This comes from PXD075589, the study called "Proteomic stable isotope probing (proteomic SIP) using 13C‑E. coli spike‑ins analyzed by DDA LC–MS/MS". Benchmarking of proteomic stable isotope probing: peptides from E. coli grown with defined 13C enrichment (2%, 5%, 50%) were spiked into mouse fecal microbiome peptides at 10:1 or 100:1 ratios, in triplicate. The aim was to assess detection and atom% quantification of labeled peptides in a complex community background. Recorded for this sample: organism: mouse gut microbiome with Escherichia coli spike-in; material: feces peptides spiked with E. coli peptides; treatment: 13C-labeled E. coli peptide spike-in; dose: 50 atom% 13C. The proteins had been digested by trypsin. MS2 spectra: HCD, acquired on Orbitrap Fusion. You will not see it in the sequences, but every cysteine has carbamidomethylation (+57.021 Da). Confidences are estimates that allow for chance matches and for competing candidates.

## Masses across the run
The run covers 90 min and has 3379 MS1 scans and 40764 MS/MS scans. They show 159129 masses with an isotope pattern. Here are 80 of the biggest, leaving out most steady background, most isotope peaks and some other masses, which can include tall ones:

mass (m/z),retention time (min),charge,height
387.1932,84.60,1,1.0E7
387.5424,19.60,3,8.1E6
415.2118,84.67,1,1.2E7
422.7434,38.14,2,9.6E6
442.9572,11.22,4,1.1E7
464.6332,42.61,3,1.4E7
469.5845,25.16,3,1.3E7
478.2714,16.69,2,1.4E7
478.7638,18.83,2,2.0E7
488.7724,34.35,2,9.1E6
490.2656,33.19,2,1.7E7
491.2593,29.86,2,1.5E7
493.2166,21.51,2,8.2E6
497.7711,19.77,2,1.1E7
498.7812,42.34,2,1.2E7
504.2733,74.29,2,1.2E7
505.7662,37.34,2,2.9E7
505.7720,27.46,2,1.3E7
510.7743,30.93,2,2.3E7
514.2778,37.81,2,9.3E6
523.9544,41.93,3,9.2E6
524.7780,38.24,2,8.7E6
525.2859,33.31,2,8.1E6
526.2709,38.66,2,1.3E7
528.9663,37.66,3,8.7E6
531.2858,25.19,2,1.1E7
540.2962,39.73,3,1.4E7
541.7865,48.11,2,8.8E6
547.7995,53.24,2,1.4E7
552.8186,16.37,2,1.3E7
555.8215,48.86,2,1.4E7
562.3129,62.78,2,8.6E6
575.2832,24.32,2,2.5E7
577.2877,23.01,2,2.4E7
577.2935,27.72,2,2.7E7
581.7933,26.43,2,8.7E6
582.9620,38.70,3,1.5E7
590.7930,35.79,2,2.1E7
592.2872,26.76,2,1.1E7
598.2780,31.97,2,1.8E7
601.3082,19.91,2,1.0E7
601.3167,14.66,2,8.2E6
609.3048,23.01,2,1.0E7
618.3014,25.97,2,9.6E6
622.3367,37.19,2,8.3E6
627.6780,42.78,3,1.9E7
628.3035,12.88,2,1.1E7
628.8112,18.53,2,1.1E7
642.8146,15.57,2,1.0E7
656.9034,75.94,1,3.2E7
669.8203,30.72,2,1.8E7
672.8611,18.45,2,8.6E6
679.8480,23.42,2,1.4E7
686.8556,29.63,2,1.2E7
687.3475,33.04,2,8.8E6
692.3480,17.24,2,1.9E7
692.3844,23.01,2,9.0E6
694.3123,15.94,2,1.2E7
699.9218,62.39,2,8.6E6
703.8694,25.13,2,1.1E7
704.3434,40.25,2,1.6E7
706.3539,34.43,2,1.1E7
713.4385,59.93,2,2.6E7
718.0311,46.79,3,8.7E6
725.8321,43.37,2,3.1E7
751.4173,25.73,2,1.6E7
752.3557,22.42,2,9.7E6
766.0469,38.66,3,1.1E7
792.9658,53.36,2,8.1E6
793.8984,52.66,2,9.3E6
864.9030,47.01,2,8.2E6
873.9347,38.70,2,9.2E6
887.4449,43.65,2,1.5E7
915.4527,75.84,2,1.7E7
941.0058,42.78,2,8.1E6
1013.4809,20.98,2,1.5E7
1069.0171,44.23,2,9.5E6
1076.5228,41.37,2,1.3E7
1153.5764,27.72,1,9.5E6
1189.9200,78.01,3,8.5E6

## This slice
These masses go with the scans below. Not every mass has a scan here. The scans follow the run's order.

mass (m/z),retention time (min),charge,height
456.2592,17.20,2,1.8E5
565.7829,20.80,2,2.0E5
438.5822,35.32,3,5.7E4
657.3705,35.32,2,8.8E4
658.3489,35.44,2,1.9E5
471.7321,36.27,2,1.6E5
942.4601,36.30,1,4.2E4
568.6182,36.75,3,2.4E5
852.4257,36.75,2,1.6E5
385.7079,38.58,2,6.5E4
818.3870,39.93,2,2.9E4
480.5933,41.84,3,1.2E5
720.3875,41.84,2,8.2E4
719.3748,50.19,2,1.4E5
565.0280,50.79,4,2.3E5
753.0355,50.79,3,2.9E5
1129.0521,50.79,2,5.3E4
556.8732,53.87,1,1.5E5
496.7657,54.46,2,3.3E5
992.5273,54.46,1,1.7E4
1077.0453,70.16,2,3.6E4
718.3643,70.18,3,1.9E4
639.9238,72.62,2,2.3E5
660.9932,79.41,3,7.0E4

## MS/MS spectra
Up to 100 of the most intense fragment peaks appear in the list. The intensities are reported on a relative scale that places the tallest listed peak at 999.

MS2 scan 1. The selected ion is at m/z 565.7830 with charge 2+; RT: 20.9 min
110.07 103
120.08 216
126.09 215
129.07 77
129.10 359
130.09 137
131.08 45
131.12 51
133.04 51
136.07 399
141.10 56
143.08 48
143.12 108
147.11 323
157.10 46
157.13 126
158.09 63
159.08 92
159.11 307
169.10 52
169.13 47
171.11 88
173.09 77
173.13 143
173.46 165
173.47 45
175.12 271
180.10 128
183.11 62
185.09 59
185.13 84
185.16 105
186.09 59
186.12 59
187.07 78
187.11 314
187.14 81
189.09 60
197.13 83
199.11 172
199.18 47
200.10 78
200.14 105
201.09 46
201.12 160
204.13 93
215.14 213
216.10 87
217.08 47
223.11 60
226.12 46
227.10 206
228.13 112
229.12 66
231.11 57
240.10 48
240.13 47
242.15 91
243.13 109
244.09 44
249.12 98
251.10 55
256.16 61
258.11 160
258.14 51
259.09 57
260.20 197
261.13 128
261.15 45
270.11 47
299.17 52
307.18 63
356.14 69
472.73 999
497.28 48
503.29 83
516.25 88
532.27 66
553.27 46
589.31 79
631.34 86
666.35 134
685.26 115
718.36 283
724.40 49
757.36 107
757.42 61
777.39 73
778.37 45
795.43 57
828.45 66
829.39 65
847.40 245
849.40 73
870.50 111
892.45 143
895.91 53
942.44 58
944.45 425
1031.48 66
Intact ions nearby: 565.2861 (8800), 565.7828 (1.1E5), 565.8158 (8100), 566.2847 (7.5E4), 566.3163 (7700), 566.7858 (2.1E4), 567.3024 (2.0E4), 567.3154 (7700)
Suggested sequence: VSPEEAEELK [very high]
Explained peaks: 129.10 y1-H2O | 130.09 y1-NH3 | 147.11 y1 | 159.11 a2 | 169.10 b2-H2O | 187.11 b2 | 256.16 a3 | 260.20 y2 | 356.14 internal PEE | 472.73 y8++ | 516.25 y9++ | 589.31 y5 | 685.26 internal PEEAEE | 718.36 y6 | 829.39 y7-H2O | 847.40 y7 | 944.45 y8 | 1031.48 y9

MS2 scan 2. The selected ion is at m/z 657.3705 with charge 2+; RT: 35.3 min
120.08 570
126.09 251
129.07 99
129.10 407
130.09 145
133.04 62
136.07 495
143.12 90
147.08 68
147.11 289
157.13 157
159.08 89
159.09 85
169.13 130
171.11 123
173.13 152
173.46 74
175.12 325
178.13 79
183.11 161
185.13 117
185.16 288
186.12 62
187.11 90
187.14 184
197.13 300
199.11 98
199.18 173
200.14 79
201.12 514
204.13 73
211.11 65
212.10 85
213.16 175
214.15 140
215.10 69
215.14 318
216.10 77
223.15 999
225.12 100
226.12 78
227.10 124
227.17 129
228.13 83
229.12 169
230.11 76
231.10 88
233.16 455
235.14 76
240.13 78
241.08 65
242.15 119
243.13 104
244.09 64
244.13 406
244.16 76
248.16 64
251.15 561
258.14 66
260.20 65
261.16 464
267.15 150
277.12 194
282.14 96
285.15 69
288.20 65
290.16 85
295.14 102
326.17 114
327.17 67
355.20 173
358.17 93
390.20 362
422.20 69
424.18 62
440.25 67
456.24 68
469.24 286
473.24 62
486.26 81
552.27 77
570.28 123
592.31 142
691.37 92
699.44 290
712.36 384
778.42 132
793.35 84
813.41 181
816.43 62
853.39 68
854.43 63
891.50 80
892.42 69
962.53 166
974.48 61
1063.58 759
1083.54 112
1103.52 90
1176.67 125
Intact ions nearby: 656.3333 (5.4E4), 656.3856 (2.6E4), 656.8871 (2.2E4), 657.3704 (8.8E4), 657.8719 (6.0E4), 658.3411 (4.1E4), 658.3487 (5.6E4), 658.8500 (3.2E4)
Suggested sequence: HITAIYNLGVGR [very high]
Explained peaks: 136.07 immonium Y | 175.12 y1 | 223.15 a2 | 251.15 b2 | 285.15 internal NLG | 778.42 y7 | 891.50 y8 | 962.53 y9 | 1063.58 y10 | 1176.67 y11

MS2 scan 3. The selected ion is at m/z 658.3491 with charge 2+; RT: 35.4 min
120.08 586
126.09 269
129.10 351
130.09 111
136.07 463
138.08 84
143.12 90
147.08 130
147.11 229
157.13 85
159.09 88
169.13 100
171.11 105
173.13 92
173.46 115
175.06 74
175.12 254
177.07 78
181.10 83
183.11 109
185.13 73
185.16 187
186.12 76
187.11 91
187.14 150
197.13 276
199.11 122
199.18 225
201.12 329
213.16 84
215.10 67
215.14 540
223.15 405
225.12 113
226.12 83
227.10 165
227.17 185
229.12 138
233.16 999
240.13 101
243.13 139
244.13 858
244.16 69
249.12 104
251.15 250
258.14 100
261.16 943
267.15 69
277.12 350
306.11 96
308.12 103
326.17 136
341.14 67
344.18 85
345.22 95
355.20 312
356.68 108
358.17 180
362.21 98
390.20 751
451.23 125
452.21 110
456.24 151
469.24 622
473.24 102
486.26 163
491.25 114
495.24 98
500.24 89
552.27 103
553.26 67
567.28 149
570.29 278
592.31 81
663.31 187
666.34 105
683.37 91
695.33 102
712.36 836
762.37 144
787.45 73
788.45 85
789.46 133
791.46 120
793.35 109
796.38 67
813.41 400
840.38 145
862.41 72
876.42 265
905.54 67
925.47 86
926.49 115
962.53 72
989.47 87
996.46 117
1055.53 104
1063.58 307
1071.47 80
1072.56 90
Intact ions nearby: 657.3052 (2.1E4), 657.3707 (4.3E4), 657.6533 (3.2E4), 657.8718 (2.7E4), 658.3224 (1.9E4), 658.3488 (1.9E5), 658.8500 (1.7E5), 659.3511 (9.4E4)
Suggested sequence: LFEITPEKNPQ [very high]
Explained peaks: 120.08 immonium F | 147.08 y1 | 226.12 y2-H2O | 227.10 y2-NH3 | 233.16 a2 | 244.13 y2 | 261.16 b2 | 326.17 internal EIT-H2O | 341.14 y3-NH3 | 344.18 internal EIT | 355.20 internal PEK | 356.68 y6++ | 358.17 y3 | 362.21 a3 | 390.20 b3 | 456.24 internal TPEK | 469.24 y4-NH3 | 486.26 y4 | 491.25 internal FEIT | 683.37 b6-H2O | 695.33 y6-NH3 | 712.36 y6 | 796.38 y7-NH3 | 813.41 y7 | 926.49 y8 | 1055.53 y9 | 1072.56 b9

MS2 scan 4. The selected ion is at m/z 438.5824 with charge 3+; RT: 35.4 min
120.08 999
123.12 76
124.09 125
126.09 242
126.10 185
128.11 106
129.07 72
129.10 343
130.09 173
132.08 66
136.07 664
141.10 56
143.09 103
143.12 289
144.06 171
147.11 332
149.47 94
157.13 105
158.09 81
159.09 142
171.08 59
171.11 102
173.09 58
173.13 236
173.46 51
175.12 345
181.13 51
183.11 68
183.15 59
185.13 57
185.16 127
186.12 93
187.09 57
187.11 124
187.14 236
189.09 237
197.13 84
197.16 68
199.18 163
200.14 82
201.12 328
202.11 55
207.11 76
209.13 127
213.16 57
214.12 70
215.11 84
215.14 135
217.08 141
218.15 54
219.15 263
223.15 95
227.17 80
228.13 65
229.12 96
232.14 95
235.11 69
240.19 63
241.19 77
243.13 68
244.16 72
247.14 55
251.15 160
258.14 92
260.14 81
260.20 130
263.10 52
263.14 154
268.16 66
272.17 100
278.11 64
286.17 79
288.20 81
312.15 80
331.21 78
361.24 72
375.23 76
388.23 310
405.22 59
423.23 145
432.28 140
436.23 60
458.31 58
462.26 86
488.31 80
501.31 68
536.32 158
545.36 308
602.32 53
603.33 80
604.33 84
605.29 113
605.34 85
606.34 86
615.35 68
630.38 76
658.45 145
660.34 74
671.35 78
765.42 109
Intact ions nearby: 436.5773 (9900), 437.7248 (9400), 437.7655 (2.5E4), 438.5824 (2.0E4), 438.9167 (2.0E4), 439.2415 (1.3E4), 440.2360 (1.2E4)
Suggested sequence: HITAIYNLGVGR [very high]
Explained peaks: 136.07 immonium Y | 158.09 y1-NH3 | 175.12 y1 | 215.11 y2-NH3 | 223.15 a2 | 232.14 y2 | 251.15 b2 | 331.21 y3 | 388.23 y4 | 405.22 b4-H2O | 423.23 b4 | 501.31 y5 | 536.32 b5 | 615.35 y6

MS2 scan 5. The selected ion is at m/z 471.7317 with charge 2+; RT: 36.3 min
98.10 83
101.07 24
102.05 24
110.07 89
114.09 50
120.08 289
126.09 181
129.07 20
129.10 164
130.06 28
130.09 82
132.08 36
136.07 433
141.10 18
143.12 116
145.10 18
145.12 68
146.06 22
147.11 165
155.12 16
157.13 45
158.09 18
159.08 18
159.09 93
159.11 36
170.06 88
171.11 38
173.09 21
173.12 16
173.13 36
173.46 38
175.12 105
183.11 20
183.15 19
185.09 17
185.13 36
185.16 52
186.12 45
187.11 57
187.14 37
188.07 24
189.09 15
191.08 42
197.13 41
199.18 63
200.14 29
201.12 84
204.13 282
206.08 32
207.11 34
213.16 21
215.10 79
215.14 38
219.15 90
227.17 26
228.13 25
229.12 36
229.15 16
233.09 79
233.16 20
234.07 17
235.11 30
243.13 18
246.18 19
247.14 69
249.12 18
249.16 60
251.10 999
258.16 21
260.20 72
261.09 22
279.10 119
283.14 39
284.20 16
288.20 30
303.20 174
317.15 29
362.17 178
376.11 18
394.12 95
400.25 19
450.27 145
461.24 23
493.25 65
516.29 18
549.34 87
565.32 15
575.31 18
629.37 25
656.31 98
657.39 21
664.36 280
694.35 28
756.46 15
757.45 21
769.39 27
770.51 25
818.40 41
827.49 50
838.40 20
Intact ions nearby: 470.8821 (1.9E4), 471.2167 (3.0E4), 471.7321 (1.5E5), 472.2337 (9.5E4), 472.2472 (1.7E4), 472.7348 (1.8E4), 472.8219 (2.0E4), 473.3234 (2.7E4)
Suggested sequence: DYDVFVGK [very high]
Explained peaks: 120.08 immonium F | 129.10 y1-H2O | 130.09 y1-NH3 | 136.07 immonium Y | 147.11 y1 | 186.12 y2-H2O | 187.11 y2-NH3 | 204.13 y2 | 215.10 internal DV | 219.15 internal VF-CO | 247.14 internal VF | 251.10 a2 | 261.09 b2-H2O | 279.10 b2 | 303.20 y3 | 362.17 internal DVF | 376.11 b3-H2O | 394.12 b3 | 450.27 y4 | 461.24 internal DVFV | 549.34 y5 | 664.36 y6

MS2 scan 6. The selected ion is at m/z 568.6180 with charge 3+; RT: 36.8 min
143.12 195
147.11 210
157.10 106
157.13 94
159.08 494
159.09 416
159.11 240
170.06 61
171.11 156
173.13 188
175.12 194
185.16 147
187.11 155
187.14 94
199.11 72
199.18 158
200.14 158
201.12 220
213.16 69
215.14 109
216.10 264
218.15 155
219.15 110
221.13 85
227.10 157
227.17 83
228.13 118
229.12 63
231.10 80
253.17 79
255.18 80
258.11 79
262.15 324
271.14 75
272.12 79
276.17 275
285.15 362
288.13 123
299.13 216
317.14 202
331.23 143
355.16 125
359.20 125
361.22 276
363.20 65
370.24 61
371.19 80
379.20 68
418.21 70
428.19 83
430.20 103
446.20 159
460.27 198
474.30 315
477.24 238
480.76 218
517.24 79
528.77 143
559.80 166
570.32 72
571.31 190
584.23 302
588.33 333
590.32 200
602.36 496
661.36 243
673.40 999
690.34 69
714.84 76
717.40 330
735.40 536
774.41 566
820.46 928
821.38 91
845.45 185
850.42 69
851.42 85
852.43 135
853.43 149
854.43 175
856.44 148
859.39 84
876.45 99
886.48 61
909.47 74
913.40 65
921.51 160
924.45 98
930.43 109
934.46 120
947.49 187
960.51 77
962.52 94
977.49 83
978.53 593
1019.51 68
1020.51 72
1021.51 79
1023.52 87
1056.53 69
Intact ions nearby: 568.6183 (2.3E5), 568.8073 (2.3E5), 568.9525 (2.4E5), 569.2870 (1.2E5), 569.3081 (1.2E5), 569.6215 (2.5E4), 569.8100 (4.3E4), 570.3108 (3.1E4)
Suggested sequence: FKPEQNDAWQELAK [very high]
Explained peaks: 147.11 y1 | 159.09 immonium W | 200.14 y2-H2O | 201.12 y2-NH3 | 218.15 y2 | 276.17 b2 | 331.23 y3 | 355.16 internal PEQ | 371.19 internal QEL | 379.20 y6-NH3++ | 430.20 b7++ | 460.27 y4 | 570.32 y5-H2O | 571.31 y5-NH3 | 584.23 internal PEQND | 588.33 y5 | 714.84 y12++ | 774.41 y6 | 845.45 y7 | 859.39 b7 | 913.40 b8-NH3 | 930.43 b8

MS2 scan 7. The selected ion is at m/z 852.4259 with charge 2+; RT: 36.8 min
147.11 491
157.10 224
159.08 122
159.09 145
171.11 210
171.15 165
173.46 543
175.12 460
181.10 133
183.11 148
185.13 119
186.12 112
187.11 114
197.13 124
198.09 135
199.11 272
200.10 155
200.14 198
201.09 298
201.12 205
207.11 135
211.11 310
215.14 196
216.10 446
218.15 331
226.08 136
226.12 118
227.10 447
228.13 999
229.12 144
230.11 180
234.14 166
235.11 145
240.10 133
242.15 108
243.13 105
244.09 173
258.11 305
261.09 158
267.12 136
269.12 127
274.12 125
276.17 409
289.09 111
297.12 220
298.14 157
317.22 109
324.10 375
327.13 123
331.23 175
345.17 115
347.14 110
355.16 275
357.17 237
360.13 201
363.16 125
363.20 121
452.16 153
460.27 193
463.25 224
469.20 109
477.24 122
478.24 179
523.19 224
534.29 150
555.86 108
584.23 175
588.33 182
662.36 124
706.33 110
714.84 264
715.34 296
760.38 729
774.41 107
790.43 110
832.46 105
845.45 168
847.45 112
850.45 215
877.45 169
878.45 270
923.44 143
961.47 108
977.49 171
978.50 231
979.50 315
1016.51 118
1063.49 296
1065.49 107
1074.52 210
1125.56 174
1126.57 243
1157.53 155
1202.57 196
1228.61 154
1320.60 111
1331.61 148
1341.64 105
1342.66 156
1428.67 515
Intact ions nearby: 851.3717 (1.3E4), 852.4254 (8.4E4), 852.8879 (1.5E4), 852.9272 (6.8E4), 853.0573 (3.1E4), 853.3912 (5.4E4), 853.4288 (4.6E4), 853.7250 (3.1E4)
The same neutral mass as scan 6, at another charge and at about the same time. Recurring here: scan 6's y1, y2, y3, y4, y5, y6, y7 and y12++.
Suggested sequence: FKPEQNDAWQELAK [very high]
Explained peaks: 147.11 y1 | 159.09 immonium W | 200.14 y2-H2O | 201.12 y2-NH3 | 218.15 y2 | 276.17 b2 | 331.23 y3 | 460.27 y4 | 588.33 y5 | 706.33 y12-NH3++ | 714.84 y12++ | 715.34 y12++ 13C | 774.41 y6 | 845.45 y7 | 1074.52 y9 | 1202.57 y10 | 1331.61 y11 | 1428.67 y12

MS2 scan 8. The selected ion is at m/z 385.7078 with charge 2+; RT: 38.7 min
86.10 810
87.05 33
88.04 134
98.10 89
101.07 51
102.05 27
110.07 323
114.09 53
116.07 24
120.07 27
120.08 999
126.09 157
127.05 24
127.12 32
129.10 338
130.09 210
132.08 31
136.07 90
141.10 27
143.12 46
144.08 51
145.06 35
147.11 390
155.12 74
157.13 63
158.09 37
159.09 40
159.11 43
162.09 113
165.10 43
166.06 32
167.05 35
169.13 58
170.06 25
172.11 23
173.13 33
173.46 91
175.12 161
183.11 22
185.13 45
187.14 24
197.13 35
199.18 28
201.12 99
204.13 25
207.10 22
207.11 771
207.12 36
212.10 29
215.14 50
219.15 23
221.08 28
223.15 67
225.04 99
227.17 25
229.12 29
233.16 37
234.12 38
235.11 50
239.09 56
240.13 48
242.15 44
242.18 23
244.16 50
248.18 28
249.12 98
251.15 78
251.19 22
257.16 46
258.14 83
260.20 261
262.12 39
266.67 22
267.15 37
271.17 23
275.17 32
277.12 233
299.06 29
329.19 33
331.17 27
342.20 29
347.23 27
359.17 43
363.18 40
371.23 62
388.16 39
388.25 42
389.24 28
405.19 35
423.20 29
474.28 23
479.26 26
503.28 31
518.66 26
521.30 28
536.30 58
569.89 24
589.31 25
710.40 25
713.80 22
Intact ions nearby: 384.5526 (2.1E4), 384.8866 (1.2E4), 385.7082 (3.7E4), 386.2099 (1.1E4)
Suggested sequence: unknown

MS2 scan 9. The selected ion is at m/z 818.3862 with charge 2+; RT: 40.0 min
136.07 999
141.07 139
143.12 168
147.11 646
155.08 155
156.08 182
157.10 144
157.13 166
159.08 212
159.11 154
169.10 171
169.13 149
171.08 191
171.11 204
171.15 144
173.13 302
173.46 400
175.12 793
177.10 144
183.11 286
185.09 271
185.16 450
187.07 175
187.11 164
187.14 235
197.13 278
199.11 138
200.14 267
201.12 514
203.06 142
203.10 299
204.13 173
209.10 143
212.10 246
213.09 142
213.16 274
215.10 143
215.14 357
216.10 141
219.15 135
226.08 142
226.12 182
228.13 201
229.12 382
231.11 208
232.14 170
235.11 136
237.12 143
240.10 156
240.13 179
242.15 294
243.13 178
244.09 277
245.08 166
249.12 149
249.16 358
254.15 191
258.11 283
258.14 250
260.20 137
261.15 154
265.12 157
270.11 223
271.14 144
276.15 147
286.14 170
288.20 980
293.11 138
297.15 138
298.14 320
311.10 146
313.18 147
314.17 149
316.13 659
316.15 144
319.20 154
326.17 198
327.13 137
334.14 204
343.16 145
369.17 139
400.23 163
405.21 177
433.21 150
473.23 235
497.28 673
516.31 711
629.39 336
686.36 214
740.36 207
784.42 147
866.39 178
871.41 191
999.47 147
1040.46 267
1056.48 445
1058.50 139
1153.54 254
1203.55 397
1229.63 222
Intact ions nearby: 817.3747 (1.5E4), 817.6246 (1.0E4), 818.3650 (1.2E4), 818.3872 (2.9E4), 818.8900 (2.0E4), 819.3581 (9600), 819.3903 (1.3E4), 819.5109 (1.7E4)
Suggested sequence: TTMVFGQMNEPPGAR [very high]
Explained peaks: 175.12 y1 | 185.09 b2-H2O | 203.10 b2 | 316.13 b3-H2O | 334.14 b3 | 400.23 y4 | 405.21 a4 | 433.21 b4 | 497.28 y5 | 740.36 y7 | 871.41 y8 | 999.47 y9 | 1056.48 y10 | 1203.55 y11

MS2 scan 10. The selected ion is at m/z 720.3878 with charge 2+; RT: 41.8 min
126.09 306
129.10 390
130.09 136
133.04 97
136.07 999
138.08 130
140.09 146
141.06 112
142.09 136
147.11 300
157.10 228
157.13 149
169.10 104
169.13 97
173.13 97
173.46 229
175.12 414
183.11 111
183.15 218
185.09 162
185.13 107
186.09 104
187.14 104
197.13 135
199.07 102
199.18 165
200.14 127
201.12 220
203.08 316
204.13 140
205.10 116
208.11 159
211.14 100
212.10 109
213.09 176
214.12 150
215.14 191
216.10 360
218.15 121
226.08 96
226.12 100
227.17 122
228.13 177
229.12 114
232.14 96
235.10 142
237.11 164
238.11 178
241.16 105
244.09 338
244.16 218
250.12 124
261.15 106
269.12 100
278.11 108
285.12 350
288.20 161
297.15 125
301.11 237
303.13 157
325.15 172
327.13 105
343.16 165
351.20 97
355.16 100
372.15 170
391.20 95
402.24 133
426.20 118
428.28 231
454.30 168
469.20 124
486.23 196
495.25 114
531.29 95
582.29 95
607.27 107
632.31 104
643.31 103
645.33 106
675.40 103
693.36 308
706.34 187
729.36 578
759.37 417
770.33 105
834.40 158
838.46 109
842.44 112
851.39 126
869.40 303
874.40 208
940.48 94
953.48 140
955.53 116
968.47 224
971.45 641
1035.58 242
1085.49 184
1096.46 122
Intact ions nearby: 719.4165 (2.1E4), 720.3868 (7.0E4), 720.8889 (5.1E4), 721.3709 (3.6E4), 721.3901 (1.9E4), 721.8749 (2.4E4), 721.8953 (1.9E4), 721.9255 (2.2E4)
Suggested sequence: NEGALLLPHFNSK [high]
Explained peaks: 129.10 y1-H2O | 130.09 y1-NH3 | 147.11 y1 | 216.10 a2 | 226.08 b2-H2O | 244.09 b2 | 301.11 b3 | 372.15 b4 | 495.25 y4 | 632.31 y5 | 729.36 y6 | 842.44 y7 | 955.53 y8

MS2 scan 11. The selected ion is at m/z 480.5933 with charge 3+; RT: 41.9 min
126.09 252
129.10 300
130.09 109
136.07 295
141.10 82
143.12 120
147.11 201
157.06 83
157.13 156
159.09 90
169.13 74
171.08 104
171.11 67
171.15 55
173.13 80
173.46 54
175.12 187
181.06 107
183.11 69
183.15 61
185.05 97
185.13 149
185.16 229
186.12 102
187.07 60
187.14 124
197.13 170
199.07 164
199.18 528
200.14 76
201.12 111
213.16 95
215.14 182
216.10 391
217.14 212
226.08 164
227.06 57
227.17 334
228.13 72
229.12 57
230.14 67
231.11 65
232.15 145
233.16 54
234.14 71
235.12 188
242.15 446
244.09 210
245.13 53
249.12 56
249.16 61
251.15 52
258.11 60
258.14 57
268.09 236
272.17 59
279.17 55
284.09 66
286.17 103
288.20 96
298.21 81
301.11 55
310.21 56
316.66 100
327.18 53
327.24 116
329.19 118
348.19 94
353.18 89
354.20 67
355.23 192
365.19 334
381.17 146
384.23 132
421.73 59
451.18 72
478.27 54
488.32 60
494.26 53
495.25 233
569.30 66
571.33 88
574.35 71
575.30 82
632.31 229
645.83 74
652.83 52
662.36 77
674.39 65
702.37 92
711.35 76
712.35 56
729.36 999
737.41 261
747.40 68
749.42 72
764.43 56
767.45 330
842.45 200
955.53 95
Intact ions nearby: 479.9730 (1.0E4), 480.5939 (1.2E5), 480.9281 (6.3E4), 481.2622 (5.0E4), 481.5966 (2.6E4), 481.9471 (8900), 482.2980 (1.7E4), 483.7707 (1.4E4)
The same neutral mass as scan 10, in a different charge state and at about the same time. Shared peaks include scan 10's b2, b3, y1, y4, y5, y6, y7 and y8.
Suggested sequence: NEGALLLPHFNSK [very high]
Explained peaks: 129.10 y1-H2O | 130.09 y1-NH3 | 147.11 y1 | 216.10 a2 | 226.08 b2-H2O | 227.06 b2-NH3 | 234.14 y2 | 242.15 internal GAL | 244.09 b2 | 258.11 internal EGA | 284.09 b3-NH3 | 298.21 internal ALL | 301.11 b3 | 316.66 y5++ | 348.19 y3 | 355.23 internal GALL | 365.19 y6++ | 421.73 y7++ | 478.27 y8++ | 495.25 y4 | 632.31 y5 | 711.35 y6-H2O | 729.36 y6 | 842.45 y7 | 955.53 y8

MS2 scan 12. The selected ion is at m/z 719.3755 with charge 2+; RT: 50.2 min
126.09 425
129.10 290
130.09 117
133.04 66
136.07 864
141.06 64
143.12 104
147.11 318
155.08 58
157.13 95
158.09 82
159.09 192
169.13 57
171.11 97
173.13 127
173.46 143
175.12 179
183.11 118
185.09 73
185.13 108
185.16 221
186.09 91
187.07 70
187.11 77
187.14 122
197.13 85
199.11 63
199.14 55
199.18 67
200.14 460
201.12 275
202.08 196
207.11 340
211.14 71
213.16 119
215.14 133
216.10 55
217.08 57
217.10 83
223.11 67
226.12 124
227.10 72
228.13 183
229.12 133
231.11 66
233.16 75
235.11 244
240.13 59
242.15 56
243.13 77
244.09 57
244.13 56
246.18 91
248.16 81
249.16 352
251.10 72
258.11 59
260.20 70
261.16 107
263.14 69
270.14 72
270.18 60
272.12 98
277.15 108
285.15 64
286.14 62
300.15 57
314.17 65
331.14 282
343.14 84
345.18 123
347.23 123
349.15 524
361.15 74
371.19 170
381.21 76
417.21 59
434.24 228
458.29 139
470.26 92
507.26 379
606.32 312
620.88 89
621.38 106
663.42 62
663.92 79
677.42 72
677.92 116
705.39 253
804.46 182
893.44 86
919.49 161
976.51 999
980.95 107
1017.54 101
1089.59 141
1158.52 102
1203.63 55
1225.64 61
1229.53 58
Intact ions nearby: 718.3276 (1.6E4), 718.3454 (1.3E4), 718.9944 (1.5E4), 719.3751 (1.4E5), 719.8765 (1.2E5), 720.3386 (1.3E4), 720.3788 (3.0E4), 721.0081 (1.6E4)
Suggested sequence: FSNIGDVVVCTVK [very high]
Explained peaks: 129.10 y1-H2O | 130.09 y1-NH3 | 133.04 immonium C(cam) | 147.11 y1 | 207.11 a2 | 217.10 b2-H2O | 235.11 b2 | 246.18 y2 | 272.12 internal GDV | 285.15 internal NIG | 286.14 internal IGD | 314.17 internal DVV | 331.14 b3-H2O | 343.14 internal VCT-H2O | 347.23 y3 | 349.15 b3 | 361.15 internal VCT | 371.19 internal GDVV | 507.26 y4 | 606.32 y5 | 705.39 y6 | 804.46 y7 | 919.49 y8 | 976.51 y9 | 1089.59 y10 | 1203.63 y11

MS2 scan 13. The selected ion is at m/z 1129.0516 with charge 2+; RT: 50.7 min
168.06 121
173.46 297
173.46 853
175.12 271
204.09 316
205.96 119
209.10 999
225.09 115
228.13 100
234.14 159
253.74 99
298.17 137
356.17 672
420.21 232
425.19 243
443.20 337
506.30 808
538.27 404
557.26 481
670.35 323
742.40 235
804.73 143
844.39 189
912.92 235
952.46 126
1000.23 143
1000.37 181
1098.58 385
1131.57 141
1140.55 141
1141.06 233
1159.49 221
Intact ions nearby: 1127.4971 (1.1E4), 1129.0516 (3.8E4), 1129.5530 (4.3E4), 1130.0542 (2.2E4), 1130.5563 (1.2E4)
Suggested sequence: AHFSISNSAEDPFIAIHADSK [high]
Explained peaks: 209.10 b2 | 234.14 y2 | 356.17 b3 | 420.21 y4 | 425.19 b4-H2O | 443.20 b4 | 538.27 b5-H2O | 557.26 y5 | 670.35 y6 | 844.39 b8 | 1098.58 y10 | 1159.49 b11

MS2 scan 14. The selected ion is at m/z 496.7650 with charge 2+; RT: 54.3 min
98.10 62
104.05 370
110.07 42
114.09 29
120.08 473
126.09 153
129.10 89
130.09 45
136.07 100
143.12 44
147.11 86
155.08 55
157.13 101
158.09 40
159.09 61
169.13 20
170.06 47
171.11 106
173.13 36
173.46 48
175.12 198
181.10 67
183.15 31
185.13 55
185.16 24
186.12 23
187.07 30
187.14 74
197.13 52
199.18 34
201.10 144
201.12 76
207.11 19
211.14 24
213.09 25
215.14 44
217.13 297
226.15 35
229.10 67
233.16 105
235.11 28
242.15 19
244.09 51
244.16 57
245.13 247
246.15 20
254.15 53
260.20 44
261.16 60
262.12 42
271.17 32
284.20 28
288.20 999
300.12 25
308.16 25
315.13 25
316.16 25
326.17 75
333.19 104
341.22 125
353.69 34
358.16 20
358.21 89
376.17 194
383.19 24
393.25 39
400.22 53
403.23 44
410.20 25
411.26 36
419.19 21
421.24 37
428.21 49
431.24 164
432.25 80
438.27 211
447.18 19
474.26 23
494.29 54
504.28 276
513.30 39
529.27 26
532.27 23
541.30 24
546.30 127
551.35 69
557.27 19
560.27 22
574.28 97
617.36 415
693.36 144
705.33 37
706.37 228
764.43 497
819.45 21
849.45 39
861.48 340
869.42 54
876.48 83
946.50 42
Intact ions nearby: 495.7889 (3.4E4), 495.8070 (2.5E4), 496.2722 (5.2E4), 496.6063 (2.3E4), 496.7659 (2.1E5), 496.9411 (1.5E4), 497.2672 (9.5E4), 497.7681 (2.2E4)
Suggested sequence: MPFLTDLR [very high]
Explained peaks: 104.05 immonium M | 120.08 immonium F | 158.09 y1-NH3 | 175.12 y1 | 187.14 internal LT-CO | 197.13 internal LT-H2O | 201.10 a2 | 215.14 internal LT | 217.13 internal PF-CO | 229.10 b2 | 233.16 internal FL-CO | 245.13 internal PF | 261.16 internal FL | 271.17 y2-NH3 | 288.20 y2 | 358.16 b3-H2O | 358.21 internal PFL | 376.17 b3 | 403.23 y3 | 431.24 y7++ | 504.28 y4 | 574.28 internal PFLTD | 617.36 y5 | 705.33 b6 | 764.43 y6 | 861.48 y7

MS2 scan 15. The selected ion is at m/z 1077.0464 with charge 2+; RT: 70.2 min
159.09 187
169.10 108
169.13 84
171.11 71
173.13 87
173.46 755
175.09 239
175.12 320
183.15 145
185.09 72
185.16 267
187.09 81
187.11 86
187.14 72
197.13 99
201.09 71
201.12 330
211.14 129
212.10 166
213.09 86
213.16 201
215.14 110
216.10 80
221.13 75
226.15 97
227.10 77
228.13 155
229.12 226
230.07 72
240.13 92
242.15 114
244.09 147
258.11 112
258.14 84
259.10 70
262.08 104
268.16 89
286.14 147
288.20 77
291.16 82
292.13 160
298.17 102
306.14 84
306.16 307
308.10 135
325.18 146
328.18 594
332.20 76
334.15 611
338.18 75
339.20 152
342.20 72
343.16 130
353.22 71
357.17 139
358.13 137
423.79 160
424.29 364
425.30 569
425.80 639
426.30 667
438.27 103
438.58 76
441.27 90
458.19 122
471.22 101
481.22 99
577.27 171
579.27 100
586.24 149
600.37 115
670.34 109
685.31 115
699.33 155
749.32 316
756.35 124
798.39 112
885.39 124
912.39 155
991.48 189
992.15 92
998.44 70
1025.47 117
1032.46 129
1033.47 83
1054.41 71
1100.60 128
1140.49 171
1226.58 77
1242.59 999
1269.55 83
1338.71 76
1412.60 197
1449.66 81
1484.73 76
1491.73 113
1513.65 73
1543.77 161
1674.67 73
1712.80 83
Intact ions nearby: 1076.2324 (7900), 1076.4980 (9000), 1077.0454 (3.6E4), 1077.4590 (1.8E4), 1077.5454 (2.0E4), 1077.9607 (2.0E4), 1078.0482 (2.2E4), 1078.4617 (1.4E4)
Suggested sequence: VIDINDQIPIFETSNYGSK [very high]
Explained peaks: 185.16 a2 | 213.16 b2 | 291.16 y3 | 328.18 b3 | 441.27 b4 | 670.34 b6 | 756.35 y7 | 798.39 b7 | 885.39 y8 | 1032.46 y9 | 1242.59 y11 | 1712.80 y15

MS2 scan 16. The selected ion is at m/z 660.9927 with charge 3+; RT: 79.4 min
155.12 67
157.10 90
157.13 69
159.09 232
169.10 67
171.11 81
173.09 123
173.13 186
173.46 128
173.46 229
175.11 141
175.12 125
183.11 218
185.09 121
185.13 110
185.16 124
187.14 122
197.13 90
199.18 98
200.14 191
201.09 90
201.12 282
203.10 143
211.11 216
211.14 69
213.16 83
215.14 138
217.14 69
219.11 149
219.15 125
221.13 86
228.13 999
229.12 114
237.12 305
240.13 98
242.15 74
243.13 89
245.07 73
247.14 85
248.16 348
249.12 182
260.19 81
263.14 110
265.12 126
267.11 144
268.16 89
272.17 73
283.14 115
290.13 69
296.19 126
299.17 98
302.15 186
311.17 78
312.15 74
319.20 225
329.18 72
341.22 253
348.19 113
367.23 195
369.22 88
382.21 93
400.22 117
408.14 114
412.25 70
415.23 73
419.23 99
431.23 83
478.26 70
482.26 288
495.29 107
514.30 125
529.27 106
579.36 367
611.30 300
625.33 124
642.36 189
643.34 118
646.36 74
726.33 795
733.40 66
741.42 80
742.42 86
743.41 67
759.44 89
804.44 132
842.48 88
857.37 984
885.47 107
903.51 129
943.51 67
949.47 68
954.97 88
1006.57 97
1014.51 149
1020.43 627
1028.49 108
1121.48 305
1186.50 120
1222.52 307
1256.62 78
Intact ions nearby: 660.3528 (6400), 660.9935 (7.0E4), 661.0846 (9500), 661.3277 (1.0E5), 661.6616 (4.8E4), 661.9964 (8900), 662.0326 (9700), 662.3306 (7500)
Suggested sequence: no reliable match

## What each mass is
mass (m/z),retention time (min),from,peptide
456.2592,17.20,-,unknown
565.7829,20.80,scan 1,VSPEEAEELK
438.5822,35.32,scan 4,HITAIYNLGVGR
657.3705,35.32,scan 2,HITAIYNLGVGR
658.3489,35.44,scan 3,LFEITPEKNPQ
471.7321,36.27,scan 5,DYDVFVGK
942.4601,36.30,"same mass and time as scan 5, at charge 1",DYDVFVGK
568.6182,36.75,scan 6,FKPEQNDAWQELAK
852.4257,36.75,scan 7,FKPEQNDAWQELAK
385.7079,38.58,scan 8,unknown
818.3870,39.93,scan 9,TTMVFGQMNEPPGAR
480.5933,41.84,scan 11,NEGALLLPHFNSK
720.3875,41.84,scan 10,NEGALLLPHFNSK
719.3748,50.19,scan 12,FSNIGDVVVCTVK
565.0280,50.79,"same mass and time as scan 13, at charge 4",AHFSISNSAEDPFIAIHADSK
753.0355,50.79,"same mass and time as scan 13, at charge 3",AHFSISNSAEDPFIAIHADSK
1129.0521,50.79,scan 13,AHFSISNSAEDPFIAIHADSK
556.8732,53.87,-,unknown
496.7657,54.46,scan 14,MPFLTDLR
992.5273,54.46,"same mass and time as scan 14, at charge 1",MPFLTDLR
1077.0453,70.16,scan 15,VIDINDQIPIFETSNYGSK
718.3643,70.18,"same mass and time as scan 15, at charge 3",VIDINDQIPIFETSNYGSK
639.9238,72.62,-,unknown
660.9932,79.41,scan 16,unknown